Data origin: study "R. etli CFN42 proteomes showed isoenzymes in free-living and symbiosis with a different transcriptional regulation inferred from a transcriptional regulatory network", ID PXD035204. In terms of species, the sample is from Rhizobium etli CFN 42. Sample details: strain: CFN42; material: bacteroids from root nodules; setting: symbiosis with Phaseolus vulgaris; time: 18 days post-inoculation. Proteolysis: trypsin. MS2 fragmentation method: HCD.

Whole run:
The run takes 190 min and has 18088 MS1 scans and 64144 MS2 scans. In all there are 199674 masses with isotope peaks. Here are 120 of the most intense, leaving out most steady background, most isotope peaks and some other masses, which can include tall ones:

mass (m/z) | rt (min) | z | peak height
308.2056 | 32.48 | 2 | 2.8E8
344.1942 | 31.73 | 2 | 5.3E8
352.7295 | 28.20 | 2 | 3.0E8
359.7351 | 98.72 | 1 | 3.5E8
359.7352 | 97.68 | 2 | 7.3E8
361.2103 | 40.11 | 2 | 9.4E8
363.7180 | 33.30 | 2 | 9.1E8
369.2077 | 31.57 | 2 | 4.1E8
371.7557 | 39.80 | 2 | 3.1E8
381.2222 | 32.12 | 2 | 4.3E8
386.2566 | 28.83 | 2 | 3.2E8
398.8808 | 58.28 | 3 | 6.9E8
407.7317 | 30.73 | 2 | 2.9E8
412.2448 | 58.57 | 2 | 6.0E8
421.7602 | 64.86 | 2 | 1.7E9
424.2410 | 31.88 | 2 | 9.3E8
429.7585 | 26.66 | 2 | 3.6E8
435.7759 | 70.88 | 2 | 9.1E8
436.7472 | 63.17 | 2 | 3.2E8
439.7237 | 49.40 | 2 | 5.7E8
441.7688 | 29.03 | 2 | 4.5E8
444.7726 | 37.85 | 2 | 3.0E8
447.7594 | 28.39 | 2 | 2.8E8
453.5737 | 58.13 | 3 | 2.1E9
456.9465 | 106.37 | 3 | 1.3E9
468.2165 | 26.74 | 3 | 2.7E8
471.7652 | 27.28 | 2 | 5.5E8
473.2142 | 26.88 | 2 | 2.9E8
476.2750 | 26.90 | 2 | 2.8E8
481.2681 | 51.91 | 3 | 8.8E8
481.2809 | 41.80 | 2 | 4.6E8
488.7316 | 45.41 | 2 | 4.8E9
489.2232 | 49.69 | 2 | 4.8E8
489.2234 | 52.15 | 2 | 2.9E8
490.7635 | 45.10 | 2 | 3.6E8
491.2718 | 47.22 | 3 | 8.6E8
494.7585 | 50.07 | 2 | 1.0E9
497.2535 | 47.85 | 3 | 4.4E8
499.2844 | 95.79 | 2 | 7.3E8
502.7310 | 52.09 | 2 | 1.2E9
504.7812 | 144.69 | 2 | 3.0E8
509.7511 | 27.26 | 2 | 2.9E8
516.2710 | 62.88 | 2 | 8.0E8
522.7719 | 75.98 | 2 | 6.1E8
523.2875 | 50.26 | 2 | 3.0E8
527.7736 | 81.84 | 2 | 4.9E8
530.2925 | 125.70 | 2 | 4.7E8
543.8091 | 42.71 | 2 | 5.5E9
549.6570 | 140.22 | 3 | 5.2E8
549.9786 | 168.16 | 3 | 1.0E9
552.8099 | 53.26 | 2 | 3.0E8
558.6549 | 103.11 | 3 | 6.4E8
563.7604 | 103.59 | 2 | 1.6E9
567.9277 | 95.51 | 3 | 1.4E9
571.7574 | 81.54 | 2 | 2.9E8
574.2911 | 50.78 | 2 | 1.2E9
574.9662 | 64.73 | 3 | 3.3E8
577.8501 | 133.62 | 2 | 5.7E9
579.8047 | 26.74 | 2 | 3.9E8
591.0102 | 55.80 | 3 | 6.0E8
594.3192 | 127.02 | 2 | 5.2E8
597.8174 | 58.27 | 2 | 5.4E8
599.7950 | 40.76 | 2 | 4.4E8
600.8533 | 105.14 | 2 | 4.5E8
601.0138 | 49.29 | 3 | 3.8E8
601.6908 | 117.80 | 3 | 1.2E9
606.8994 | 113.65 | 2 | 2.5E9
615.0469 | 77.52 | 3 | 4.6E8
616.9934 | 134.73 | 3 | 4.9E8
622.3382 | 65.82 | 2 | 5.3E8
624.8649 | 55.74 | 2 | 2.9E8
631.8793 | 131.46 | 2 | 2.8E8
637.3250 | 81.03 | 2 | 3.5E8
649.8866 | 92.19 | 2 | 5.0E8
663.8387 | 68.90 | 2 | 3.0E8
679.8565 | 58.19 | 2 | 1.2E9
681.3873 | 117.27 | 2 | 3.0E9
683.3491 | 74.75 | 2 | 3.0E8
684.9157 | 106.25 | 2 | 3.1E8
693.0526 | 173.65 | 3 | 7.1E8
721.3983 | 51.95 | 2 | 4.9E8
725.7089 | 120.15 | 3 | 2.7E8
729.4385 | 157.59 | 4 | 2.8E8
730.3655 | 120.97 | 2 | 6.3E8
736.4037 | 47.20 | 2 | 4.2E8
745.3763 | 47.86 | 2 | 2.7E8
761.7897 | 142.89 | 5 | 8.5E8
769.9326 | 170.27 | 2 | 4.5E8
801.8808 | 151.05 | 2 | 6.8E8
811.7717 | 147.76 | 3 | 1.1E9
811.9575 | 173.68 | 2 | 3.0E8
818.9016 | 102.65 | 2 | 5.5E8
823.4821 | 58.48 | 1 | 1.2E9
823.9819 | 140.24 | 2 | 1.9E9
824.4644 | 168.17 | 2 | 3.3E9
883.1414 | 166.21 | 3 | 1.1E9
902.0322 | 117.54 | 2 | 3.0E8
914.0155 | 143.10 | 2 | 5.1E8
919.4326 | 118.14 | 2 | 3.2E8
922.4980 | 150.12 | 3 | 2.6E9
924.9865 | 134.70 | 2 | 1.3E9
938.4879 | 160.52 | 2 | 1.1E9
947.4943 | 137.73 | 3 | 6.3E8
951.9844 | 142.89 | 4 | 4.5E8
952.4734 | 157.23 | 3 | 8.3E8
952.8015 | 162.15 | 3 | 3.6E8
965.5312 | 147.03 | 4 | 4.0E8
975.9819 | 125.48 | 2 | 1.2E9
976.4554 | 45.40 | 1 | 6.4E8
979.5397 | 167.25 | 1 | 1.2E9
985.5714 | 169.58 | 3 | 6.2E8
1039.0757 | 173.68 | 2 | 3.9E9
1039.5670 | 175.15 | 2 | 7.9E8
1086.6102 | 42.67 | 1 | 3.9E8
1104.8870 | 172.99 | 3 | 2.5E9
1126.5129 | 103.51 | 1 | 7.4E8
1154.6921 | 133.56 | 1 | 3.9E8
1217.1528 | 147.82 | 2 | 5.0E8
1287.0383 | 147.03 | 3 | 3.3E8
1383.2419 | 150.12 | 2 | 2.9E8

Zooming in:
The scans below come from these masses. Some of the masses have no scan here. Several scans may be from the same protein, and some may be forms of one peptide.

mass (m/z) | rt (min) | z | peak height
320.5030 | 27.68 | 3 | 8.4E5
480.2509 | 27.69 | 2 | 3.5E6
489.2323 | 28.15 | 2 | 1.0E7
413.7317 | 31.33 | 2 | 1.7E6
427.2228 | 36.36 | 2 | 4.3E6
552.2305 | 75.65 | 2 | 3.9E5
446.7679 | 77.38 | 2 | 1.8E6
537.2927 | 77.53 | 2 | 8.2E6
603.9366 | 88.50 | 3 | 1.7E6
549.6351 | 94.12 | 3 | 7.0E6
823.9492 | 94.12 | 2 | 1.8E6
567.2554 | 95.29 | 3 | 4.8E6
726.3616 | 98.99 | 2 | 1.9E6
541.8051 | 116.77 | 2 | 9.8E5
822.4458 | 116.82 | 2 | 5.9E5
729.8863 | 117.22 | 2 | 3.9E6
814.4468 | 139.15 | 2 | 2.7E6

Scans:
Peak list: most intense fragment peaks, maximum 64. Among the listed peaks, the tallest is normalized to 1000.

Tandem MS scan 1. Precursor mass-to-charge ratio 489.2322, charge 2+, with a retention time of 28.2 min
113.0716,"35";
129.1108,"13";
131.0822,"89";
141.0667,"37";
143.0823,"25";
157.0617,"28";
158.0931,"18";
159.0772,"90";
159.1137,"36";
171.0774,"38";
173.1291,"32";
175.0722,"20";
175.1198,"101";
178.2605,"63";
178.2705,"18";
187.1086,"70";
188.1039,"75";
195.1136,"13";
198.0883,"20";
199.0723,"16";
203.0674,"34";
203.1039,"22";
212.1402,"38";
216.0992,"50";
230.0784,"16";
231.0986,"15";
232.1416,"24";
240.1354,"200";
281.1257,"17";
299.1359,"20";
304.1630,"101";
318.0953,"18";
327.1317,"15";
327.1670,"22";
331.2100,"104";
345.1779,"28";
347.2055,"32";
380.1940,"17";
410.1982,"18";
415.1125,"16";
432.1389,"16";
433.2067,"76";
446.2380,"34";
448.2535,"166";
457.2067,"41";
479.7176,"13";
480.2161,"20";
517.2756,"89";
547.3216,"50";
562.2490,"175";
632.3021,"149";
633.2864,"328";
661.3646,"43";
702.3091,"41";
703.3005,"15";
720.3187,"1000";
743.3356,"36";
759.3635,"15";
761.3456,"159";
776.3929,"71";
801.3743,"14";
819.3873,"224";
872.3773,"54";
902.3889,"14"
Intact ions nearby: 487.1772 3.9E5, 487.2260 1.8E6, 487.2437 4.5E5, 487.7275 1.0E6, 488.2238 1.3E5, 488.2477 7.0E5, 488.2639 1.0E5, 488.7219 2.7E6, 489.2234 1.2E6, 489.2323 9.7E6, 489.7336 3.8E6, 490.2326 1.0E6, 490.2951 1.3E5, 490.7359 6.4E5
Peak labels: 175.1198: y1 +R, 304.1630: y2 +E, 433.2067: y3 +E, 562.2490: y4 +E, 633.2864: y5 +A, 720.3187: y6 +S, 819.3873: y7 +V, 410.1982: y7^2, 159.0772: b2 +GT, 345.1779: b4 +VS, 158.0931: y1-NH3, 702.3091: y6-H2O, 801.3743: y7-H2O, 141.0667: b2-H2O, 240.1354: b3-H2O, 327.1670: b4-H2O, 131.0822: a2, 159.1137: internal-VS-CO, 187.1086: internal-VS
Top candidate: GTVSAEEER
Confidence: 0.99
Likely interfering peptide: NTEDADVGR (2+, m/z 488.72): 216.0992: b2, 232.1416: y2, 331.2100: y3, 446.2380: y4, 517.2756: y5, 632.3021: y6, 761.3456: y7

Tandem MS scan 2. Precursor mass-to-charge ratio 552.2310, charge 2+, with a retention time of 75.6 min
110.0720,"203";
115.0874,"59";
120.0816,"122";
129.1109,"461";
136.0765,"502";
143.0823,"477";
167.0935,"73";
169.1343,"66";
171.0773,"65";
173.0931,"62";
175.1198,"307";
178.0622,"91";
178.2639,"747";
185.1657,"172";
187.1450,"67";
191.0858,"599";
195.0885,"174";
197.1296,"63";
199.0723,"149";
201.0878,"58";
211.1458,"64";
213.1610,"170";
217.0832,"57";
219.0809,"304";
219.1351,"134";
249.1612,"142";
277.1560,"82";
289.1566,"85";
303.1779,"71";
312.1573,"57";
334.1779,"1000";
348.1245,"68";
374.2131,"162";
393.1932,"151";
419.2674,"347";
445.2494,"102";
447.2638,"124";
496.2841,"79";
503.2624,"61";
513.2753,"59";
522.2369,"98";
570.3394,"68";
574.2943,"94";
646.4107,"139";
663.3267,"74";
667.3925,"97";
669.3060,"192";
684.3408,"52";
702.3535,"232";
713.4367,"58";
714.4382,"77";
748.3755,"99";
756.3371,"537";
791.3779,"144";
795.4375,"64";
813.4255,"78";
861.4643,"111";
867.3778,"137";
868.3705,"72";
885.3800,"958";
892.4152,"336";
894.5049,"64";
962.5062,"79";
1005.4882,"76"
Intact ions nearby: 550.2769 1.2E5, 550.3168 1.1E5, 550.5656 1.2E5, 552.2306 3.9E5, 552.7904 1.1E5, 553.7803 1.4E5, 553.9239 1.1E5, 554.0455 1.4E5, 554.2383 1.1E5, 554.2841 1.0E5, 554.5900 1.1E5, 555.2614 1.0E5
Peak labels: 175.1198: y1 +R, 393.1932: y3 +SM, 522.2369: y4 +E, 669.3060: y5 +F, 756.3371: y6 +S, 885.3800: y7 +E, 219.0809: b2 +SM, 348.1245: b3 +E, 867.3778: y7-H2O, 191.0858: a2, 120.0816: Imm-F
Top candidate: SMESFESMR
Confidence: 0.95

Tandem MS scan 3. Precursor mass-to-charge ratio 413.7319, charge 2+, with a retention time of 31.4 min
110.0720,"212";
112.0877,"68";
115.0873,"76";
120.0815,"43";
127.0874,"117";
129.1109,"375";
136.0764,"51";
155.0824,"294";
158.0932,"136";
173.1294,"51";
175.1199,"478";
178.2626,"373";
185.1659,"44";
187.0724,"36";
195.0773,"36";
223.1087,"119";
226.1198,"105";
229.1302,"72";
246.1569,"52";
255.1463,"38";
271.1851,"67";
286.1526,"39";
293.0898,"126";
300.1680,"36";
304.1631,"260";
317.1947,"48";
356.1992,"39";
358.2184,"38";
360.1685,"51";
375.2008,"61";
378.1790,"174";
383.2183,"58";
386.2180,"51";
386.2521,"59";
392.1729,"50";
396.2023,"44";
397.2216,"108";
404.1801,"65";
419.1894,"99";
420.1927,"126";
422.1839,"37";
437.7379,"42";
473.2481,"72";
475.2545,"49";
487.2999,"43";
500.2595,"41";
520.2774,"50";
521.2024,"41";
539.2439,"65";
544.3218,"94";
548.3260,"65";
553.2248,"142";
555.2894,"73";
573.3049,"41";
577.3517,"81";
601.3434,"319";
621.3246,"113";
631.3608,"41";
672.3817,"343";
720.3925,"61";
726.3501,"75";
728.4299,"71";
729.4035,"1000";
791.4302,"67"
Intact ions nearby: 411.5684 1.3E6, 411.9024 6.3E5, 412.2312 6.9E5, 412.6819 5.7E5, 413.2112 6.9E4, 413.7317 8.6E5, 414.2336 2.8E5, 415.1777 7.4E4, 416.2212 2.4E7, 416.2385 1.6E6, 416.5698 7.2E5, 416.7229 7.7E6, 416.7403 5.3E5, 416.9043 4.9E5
Peak labels: 175.1199: y1 +R, 246.1569: y2 +A, 317.1947: y3 +A, 487.2999: y5 +GI, 544.3218: y6 +G, 601.3434: y7 +G, 672.3817: y8 +A, 729.4035: y9 +G, 155.0824: b2 +PG, 226.1198: b3 +A, 158.0932: y1-NH3, 229.1302: y2-NH3, 300.1680: y3-NH3, 127.0874: a2, 112.0877: Imm-R-NH3
Top candidate: PGAGGGIAAR
Confidence: 0.99

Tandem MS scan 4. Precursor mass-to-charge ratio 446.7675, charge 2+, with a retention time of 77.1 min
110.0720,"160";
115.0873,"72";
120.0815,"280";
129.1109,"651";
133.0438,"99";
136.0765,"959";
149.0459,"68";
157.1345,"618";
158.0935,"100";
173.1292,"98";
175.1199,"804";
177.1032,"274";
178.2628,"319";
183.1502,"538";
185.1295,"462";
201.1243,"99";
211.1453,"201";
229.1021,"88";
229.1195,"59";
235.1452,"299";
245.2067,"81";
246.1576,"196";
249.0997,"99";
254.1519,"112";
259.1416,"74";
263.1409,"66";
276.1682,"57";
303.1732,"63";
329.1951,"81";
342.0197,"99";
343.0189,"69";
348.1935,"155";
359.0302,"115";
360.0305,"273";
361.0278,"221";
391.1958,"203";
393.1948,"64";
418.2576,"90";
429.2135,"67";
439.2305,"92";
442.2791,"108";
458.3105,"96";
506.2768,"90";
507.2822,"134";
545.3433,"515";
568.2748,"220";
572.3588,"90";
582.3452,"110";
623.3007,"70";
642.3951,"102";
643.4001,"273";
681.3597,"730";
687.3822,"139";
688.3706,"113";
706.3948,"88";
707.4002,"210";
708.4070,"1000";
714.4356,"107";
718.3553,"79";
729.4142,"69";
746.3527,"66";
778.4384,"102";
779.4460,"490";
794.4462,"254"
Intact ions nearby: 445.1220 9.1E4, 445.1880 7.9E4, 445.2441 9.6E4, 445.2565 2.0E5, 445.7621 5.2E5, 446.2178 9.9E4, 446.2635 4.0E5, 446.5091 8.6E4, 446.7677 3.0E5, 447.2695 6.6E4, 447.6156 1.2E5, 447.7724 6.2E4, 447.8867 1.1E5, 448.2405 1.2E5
Peak labels: 175.1199: y1 +R, 276.1682: y2 +T, 545.3433: y5 +VGI, 708.4070: y6 +Y, 779.4460: y7 +A, 185.1295: b2 +LA, 348.1935: b3 +Y, 158.0935: y1-NH3, 259.1416: y2-NH3, 157.1345: a2, 136.0765: Imm-Y
Top candidate: LAYVGITR
Confidence: 0.75

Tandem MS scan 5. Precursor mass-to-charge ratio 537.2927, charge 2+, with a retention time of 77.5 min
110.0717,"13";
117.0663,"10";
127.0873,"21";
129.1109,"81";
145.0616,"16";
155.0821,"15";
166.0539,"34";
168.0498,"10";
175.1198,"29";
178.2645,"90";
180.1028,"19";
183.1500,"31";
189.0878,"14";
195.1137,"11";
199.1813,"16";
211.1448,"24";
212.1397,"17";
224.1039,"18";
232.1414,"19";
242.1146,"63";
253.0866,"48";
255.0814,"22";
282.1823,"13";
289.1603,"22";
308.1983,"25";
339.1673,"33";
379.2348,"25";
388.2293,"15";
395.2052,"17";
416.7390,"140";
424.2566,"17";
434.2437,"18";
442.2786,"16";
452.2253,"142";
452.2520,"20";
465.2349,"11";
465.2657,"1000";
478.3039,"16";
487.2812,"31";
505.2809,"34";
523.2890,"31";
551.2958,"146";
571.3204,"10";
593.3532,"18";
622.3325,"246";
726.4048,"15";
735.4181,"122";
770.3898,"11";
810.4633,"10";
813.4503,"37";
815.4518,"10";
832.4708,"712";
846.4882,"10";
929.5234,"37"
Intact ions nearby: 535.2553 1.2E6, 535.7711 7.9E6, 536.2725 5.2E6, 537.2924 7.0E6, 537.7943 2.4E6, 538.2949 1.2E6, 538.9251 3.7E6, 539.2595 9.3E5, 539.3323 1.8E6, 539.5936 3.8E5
Peak labels: 175.1198: y1 +R, 232.1414: y2 +G, 395.2052: y3 +Y, 452.2253: y4 +G, 551.2958: y5 +V, 622.3325: y6 +A, 735.4181: y7 +L, 832.4708: y8 +P, 416.7390: y8^2, 929.5234: y9 +P, 465.2657: y9^2, 145.0616: b2 +SG, 242.1146: b3 +P, 339.1673: b4 +P, 452.2520: b5 +L, 523.2890: b6 +A, 815.4518: y8-NH3, 224.1039: b3-H2O, 434.2437: b5-H2O, 505.2809: b6-H2O, 117.0663: a2, 424.2566: a5, 127.0873: internal-GP-CO, 155.0821: internal-GP, 183.1500: internal-PL-CO, 195.1137: internal-PP, 211.1448: internal-PL, 282.1823: internal-PLA, 308.1983: internal-PPL, 379.2348: internal-PPLA, 478.3039: internal-PPLAV
Top candidate: SGPPLAVGYGR
Confidence: 0.99

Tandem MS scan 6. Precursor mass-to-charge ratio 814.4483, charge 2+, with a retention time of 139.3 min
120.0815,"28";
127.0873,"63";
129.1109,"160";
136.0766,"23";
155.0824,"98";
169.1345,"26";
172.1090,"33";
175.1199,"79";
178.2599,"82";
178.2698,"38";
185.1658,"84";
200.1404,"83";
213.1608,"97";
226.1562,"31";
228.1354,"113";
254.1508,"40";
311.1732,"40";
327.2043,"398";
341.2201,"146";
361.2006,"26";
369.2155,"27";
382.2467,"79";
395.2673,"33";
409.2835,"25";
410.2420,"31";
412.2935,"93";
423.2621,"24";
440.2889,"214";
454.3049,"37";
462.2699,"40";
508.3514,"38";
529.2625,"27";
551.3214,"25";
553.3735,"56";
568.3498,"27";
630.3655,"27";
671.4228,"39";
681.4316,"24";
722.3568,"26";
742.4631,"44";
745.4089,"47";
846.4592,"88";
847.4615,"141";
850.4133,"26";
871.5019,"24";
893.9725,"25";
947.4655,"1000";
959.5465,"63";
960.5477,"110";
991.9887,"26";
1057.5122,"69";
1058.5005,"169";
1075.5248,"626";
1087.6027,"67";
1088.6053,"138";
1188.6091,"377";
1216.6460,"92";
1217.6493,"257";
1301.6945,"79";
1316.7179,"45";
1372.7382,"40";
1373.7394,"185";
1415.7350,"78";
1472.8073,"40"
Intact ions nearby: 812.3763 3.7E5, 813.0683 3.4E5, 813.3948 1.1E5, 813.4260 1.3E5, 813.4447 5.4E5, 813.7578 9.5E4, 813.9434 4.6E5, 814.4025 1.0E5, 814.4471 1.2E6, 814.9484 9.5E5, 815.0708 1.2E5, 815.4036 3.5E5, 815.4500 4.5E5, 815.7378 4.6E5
Peak labels: 175.1199: y1 +R, 462.2699: y4 +SLS, 722.3568: y6 +ME, 850.4133: y7 +Q, 947.4655: y8 +P, 1075.5248: y9 +Q, 1188.6091: y10 +I, 1301.6945: y11 +L, 1415.7350: y12 +N, 213.1608: b2 +VL, 327.2043: b3 +N, 440.2889: b4 +L, 553.3735: b5 +I, 681.4316: b6 +Q, 1057.5122: y9-H2O, 1058.5005: y9-NH3, 529.2625: y9-H2O^2, 423.2621: b4-NH3, 185.1658: a2, 412.2935: a4, 200.1404: internal-LN-CO, 228.1354: internal-LN, 341.2201: internal-LNL, 454.3049: internal-LNLI
Top candidate: VLNLIQPQMESLSR
Confidence: 0.99

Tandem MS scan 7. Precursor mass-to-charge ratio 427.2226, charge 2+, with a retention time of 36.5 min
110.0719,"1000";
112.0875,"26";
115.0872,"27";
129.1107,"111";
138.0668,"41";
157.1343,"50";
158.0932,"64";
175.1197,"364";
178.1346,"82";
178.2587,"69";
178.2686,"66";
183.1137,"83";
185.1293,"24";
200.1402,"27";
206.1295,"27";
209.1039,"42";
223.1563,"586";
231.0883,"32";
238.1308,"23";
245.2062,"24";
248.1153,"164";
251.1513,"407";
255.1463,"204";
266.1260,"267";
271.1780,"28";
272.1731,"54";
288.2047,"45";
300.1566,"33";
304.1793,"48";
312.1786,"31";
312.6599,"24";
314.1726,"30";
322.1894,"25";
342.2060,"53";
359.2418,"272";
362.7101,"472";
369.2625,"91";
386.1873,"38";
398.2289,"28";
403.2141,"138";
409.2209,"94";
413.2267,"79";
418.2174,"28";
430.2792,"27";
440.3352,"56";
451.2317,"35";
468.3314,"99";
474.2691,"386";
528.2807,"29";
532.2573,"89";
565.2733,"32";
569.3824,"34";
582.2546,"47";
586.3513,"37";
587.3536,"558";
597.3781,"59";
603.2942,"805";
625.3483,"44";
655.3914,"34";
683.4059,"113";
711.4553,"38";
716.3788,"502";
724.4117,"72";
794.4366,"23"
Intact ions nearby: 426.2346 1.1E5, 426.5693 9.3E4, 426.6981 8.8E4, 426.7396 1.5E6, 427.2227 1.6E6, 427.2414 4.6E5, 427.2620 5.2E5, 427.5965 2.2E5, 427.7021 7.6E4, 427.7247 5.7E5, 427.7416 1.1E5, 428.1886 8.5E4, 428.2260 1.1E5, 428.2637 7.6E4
Peak labels: 175.1197: y1 +R, 272.1731: y2 +P, 403.2141: y3 +M, 532.2573: y4 +E, 603.2942: y5 +A, 716.3788: y6 +L, 251.1513: b2 +HL, 322.1894: b3 +A, 451.2317: b4 +E, 158.0932: y1-NH3, 255.1463: y2-NH3, 386.1873: y3-NH3, 304.1793: b3-H2O, 223.1563: a2, 418.2174: p-H2O^2, 157.1343: internal-LA-CO, 185.1293: internal-LA, 314.1726: internal-LAE, 110.0719: Imm-H, 112.0875: Imm-R-NH3
Top candidate: HLAEMPR
Confidence: 0.99
Likely interfering peptide: GAHLDAIR (2+, m/z 426.74): 266.1260: b3, 288.2047: y2, 359.2418: y3, 474.2691: y4, 565.2733: b6, 587.3536: y5, 724.4117: y6

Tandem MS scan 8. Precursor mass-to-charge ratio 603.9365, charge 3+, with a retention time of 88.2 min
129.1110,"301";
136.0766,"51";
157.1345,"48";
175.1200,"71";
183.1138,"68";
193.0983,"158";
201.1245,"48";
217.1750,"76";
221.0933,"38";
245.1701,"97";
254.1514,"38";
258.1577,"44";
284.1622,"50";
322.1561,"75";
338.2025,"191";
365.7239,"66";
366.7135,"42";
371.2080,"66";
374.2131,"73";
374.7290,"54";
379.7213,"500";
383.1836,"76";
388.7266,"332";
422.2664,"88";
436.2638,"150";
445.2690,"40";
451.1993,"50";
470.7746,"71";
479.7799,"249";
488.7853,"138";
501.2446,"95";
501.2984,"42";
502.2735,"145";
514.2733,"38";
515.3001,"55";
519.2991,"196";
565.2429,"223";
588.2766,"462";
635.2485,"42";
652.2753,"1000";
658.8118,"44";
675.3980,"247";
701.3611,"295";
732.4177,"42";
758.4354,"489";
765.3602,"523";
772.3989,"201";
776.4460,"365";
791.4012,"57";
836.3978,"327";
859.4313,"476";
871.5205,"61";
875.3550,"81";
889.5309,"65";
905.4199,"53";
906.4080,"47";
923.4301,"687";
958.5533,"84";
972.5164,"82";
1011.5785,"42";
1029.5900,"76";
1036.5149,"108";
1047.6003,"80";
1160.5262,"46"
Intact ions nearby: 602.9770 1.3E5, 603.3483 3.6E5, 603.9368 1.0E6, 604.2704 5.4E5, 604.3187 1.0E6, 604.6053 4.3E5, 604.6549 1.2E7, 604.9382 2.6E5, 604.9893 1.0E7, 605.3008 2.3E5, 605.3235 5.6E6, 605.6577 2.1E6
Peak labels: 175.1200: y1 +R, 875.3550: y7, 1160.5262: y10 +ATI, 658.8118: y12^2 +GV, 221.0933: b2 +GY, 193.0983: a2, 136.0766: Imm-Y
Top candidate: GYDSAGVATIHEGMMDR
Confidence: 0.90

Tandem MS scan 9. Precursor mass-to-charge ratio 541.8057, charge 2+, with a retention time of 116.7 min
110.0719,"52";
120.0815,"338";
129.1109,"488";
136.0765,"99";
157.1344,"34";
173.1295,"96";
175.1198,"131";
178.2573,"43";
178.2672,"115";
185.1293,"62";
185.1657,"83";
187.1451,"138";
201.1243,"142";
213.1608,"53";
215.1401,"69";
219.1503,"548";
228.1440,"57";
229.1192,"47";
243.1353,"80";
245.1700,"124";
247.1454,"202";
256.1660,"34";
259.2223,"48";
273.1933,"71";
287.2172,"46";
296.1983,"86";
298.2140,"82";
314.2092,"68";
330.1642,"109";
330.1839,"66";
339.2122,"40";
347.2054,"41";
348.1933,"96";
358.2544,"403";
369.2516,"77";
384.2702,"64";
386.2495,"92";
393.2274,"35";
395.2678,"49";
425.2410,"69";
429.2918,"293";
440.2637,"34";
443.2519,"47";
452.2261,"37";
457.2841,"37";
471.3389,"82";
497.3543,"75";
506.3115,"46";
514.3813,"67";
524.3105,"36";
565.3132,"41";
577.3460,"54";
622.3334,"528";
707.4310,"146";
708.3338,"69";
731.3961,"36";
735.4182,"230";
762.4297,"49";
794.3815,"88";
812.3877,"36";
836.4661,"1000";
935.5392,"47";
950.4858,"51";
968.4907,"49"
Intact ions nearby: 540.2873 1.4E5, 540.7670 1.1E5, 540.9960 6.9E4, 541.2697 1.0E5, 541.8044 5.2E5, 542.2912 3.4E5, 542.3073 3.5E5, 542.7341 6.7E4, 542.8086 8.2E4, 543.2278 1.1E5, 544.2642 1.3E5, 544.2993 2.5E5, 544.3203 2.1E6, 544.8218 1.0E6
Peak labels: 175.1198: y1 +R, 452.2261: y3 +NY, 565.3132: y4 +L, 622.3334: y5 +G, 735.4182: y6 +L, 836.4661: y7 +T, 935.5392: y8 +V, 247.1454: b2 +FV, 348.1933: b3 +T, 330.1839: b3-H2O, 219.1503: a2, 173.1295: internal-VT-CO, 187.1451: internal-TL-CO, 201.1243: internal-VT, 215.1401: internal-TL, 296.1983: internal-VTL-H2O, 314.2092: internal-VTL, 120.0815: Imm-F, 136.0765: Imm-Y
Top candidate: FVTLGLNYR
Confidence: 0.99

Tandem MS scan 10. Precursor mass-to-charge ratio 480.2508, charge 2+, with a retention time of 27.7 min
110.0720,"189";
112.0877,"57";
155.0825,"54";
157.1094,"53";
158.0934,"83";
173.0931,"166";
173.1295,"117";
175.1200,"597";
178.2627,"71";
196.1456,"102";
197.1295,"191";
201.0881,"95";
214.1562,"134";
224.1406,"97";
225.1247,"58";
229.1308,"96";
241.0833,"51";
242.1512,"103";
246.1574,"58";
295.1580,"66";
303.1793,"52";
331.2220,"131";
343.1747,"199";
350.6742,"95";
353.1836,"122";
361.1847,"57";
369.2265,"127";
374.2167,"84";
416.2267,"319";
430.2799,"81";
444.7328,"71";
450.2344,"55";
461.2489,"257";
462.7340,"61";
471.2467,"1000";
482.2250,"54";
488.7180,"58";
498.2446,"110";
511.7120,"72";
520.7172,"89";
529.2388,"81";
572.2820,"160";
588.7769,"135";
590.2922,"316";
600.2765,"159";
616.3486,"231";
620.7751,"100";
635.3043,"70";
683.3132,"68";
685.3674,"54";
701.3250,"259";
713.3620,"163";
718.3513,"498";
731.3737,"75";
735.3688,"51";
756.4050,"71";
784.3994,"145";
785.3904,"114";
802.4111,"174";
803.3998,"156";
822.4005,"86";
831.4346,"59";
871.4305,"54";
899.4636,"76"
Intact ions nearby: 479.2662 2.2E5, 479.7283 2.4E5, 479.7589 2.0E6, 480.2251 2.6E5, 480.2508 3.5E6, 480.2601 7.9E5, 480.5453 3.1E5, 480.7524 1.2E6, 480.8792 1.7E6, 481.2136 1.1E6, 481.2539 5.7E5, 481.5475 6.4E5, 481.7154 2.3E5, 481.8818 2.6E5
Peak labels: 175.1200: y1 +R, 331.2220: y2 +R, 295.1580: y4^2 +EE, 718.3513: y5 +E, 831.4346: y6 +L, 416.2267: y6^2, 444.7328: y7^2 +G, 242.1512: b3 +AGL, 785.3904: b7, 157.1094: y1-H2O, 158.0934: y1-NH3, 572.2820: y4-NH3, 701.3250: y5-NH3, 350.6742: y5-H2O^2, 871.4305: y7-NH3, 224.1406: b3-H2O, 353.1836: b4-H2O, 482.2250: b5-H2O, 214.1562: a3, 471.2467: p-H2O^2, 112.0877: Imm-R-NH3
Top candidate: AGLEEERR
Confidence: 0.85
Alternatives: QLQESAQR, 0.05; QIEEERR, 0.05
Likely interfering peptide: RADGEAIAR (2+, m/z 479.76): 246.1574: y2, 343.1747: b3, 430.2799: y4, 529.2388: b5, 600.2765: b6, 616.3486: y6, 713.3620: b7, 731.3737: y7, 784.3994: b8, 802.4111: y8

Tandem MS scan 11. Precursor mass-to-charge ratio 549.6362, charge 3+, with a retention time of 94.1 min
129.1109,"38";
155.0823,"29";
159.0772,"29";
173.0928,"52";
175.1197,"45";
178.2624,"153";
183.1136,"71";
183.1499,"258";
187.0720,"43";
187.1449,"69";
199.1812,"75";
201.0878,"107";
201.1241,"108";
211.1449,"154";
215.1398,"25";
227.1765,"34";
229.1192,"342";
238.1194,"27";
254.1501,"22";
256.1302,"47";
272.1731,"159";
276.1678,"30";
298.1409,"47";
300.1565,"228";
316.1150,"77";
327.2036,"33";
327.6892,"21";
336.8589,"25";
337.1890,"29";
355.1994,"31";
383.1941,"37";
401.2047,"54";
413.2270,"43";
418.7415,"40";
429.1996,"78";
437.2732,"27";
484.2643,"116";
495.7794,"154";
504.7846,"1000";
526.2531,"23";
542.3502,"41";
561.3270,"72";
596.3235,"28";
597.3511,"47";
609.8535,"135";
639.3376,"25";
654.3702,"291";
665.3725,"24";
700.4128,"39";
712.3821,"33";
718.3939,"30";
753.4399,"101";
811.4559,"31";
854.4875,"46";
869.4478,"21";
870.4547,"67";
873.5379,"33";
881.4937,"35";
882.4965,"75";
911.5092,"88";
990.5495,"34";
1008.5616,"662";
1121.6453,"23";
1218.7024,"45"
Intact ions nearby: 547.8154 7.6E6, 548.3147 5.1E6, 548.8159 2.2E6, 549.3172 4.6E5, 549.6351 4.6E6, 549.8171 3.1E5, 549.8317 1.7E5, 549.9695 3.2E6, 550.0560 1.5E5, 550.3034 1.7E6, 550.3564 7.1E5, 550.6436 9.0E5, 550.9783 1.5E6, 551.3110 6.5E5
Peak labels: 175.1197: y1 +R, 276.1678: y2 +T, 413.2270: y3 +H, 484.2643: y4 +A, 597.3511: y5 +I, 654.3702: y6 +G, 327.6892: y6^2, 753.4399: y7 +V, 854.4875: y8 +T, 911.5092: y9 +G, 1008.5616: y10 +P, 504.7846: y10^2, 1121.6453: y11 +L, 561.3270: y11^2, 1218.7024: y12 +P, 609.8535: y12^2, 229.1192: b2 +LD, 300.1565: b3 +A, 429.1996: b4 +E, 526.2531: b5 +P, 639.3376: b6 +L, 418.7415: y8-H2O^2, 990.5495: y10-H2O, 495.7794: y10-H2O^2, 665.3725: y13-H2O^2, 201.1241: a2, 401.2047: a4, 155.0823: internal-PG, 159.0772: internal-GT, 173.0928: internal-AE-CO, 183.1499: internal-PL-CO, 187.0720: internal-DA, 201.0878: internal-AE, 211.1449: internal-PL, 238.1194: internal-PGT-H2O, 256.1302: internal-PGT, 298.1409: internal-AEP, 316.1150: internal-DAE, 355.1994: internal-PGTV
Top candidate: LDAEPLPGTVGIAHTR
Confidence: 0.99

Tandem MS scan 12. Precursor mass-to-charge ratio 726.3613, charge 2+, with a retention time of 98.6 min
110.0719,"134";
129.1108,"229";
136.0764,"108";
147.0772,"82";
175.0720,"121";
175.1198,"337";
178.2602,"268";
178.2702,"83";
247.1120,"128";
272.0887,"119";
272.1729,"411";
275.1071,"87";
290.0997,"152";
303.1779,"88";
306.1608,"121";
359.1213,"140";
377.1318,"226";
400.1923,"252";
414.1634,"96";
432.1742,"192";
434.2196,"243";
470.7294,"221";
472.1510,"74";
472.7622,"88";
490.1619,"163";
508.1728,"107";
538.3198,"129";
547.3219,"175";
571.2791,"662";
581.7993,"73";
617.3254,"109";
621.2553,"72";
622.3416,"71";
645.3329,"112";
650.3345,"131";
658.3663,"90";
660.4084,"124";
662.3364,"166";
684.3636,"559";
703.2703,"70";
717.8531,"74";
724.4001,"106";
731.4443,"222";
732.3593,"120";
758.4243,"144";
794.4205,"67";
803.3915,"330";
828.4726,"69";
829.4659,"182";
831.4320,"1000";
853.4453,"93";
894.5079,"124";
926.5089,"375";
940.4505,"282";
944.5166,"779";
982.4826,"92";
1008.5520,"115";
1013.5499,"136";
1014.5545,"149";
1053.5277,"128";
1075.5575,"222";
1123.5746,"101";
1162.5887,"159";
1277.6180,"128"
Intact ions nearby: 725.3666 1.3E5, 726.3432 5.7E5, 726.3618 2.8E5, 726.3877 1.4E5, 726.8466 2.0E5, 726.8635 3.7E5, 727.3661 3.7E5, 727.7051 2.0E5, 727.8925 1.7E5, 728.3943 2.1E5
Peak labels: 175.1198: y1 +R, 547.3219: y5, 660.4084: y6 +I, 731.4443: y7 +A, 894.5079: y8 +Y, 1008.5520: y9 +N, 1123.5746: y10 +D, 1277.6180: b12, 703.2703: b6-H2O, 717.8531: p-NH3^2, 136.0764: Imm-Y
Top candidate: EAQDNYAIASLTR
Confidence: 0.90

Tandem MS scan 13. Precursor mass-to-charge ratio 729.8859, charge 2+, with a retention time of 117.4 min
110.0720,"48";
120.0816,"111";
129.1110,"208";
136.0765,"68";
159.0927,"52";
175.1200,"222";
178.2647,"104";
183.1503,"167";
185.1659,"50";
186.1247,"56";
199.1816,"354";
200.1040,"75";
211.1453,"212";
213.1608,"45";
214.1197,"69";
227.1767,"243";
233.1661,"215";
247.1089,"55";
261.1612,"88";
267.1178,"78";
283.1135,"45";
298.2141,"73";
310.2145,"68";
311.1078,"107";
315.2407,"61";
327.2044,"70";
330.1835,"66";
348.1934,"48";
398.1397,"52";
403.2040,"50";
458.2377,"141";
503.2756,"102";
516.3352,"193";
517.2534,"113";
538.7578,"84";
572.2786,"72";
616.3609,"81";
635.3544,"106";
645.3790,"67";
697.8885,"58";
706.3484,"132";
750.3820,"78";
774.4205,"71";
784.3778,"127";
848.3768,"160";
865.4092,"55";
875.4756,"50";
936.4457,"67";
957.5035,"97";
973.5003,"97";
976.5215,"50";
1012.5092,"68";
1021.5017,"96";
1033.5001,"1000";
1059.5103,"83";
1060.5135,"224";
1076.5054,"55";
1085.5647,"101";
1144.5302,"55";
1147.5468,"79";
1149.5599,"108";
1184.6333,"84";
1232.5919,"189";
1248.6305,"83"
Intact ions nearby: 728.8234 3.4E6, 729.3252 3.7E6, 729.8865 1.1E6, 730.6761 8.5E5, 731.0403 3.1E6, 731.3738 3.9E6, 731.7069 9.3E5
Peak labels: 175.1200: y1 +R, 635.3544: y5, 750.3820: y6 +D, 865.4092: y7 +D, 936.4457: y8 +A, 1033.5001: y9 +P, 517.2534: y9^2, 1232.5919: y11 +AQ, 227.1767: b2 +LI, 298.2141: b3 +A, 848.3768: y7-NH3, 1144.5302: y10-NH3, 572.2786: y10-H2O^2, 199.1816: a2, 120.0816: Imm-F
Top candidate: LIAQPADDLAFER
Confidence: 0.99

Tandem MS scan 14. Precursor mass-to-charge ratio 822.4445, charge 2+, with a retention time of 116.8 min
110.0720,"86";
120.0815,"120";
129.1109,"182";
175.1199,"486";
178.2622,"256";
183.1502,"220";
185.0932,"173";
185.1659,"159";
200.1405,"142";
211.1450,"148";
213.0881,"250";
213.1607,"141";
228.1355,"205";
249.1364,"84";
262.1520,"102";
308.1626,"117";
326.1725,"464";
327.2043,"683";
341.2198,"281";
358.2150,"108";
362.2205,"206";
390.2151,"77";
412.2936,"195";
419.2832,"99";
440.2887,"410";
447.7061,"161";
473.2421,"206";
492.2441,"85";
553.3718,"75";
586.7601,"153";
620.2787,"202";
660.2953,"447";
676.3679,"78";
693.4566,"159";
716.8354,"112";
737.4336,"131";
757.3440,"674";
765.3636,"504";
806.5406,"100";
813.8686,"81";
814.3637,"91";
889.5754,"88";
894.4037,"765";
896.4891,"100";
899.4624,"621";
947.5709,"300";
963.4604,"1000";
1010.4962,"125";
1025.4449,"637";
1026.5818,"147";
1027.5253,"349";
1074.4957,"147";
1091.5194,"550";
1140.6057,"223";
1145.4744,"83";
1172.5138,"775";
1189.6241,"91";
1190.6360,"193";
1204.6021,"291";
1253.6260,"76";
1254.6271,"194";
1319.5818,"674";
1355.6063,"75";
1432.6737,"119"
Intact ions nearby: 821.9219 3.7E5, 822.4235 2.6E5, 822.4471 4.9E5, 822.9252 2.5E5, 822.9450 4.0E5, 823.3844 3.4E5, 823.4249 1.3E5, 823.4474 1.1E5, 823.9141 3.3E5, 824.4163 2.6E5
Compared with scan 6, this peptide measures about 15.99 Da heavier. The peaks in common include scan 6's b2, b3, b4, b5 and y1. Moved by the same mass: that scan's y8 to 963.4604, y9 to 1091.5194, y10 to 1204.6021.
Peak labels: 175.1199: y1 +R, 262.1520: y2 +S, 963.4604: y8, 1091.5194: y9 +Q, 1204.6021: y10 +I, 213.1607: b2 +VL, 327.2043: b3 +N, 440.2887: b4 +L, 553.3718: b5 +I, 899.4624: y8-CH4SO, 1027.5253: y9-CH4SO, 1074.4957: y9-NH3, 1140.6057: y10-CH4SO, 185.1659: a2, 412.2936: a4, 341.2198: internal-LNL
Top candidate: VLNLIQPQM[Oxidation]ESLSR
Confidence: 0.99

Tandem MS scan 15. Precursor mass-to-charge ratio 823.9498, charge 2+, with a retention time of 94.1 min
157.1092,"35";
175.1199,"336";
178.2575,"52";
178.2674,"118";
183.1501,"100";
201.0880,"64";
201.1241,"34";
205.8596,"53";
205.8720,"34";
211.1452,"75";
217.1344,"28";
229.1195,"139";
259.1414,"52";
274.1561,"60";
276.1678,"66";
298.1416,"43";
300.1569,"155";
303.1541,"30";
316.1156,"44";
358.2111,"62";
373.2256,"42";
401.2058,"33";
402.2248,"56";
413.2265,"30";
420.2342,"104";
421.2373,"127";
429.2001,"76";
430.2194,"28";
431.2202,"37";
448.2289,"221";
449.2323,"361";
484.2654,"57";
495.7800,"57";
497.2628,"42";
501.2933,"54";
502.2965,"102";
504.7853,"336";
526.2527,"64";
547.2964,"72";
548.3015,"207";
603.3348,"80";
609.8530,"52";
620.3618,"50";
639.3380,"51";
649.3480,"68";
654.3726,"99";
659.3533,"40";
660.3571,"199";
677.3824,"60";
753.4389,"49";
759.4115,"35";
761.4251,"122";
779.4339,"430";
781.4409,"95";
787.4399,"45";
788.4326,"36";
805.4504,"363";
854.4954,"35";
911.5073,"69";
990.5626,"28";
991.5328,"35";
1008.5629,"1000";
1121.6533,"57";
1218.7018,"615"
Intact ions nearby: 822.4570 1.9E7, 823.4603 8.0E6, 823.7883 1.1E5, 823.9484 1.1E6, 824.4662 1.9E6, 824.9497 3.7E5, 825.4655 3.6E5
Same neutral mass as scan 11, in a different charge state and at about the same time. The peaks in common include scan 11's y7, y8, y9, y10, y10^2, y11, y12 and y12^2.
Peak labels: 175.1199: y1 +R, 276.1678: y2 +T, 413.2265: y3 +H, 484.2654: y4 +A, 654.3726: y6 +GI, 753.4389: y7 +V, 854.4954: y8 +T, 911.5073: y9 +G, 1008.5629: y10 +P, 504.7853: y10^2, 1121.6533: y11 +L, 1218.7018: y12 +P, 609.8530: y12^2, 229.1195: b2 +LD, 300.1569: b3 +A, 429.2001: b4 +E, 526.2527: b5 +P, 639.3380: b6 +L, 157.1092: y1-H2O, 259.1414: y2-NH3, 991.5328: y10-NH3, 495.7800: y10-H2O^2, 201.1241: a2, 401.2058: a4, 183.1501: internal-PL-CO, 201.0880: internal-AE, 211.1452: internal-PL, 298.1416: internal-AEP, 316.1156: internal-DAE
Top candidate: LDAEPLPGTVGIAHTR
Confidence: 0.99

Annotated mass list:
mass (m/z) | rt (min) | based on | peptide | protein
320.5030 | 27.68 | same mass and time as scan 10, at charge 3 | AGLEEERR | uvrD2
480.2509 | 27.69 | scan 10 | AGLEEERR | uvrD2
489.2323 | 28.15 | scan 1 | GTVSAEEER | glmS1
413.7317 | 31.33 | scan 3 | PGAGGGIAAR | uvrD2
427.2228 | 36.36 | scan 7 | HLAEMPR | glmS1
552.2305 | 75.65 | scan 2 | SMESFESMR | uvrD2
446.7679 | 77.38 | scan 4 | LAYVGITR (uncertain) | uvrD2, if the peptide is right
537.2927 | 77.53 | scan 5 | SGPPLAVGYGR | glmS1
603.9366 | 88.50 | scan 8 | GYDSAGVATIHEGMMDR | glmS1
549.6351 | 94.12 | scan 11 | LDAEPLPGTVGIAHTR | glmS1
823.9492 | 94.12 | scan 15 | LDAEPLPGTVGIAHTR | glmS1
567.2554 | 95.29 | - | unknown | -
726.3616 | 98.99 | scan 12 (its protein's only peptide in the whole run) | EAQDNYAIASLTR | Beta-ketothiolase (Q2K1B7) (rests on one peptide)
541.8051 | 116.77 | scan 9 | FVTLGLNYR | uvrD2
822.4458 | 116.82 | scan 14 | VLNLIQPQM[Oxidation]ESLSR | glmS1
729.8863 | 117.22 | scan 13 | LIAQPADDLAFER | uvrD2
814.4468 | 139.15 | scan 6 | VLNLIQPQMESLSR | glmS1

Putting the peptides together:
- Scans 1, 5, 6, 7, 8, 11, 14 and 15: 6 peptides of Glutamine--fructose-6-phosphate aminotransferase [isomerizing] (glmS1, Q2K8G1). These scans cover residues 28-44, 58-73, 174-184, 421-429, 434-440 and 445-458 of its 608 residues.
- Scans 2, 3, 9, 10 and 13: 5 peptides of DNA 3'-5' helicase (uvrD2, Q2K6E9). These scans cover residues 15-24, 407-415, 437-449, 555-563 and 622-629 of its 808 residues. Scan 4 may belong here too.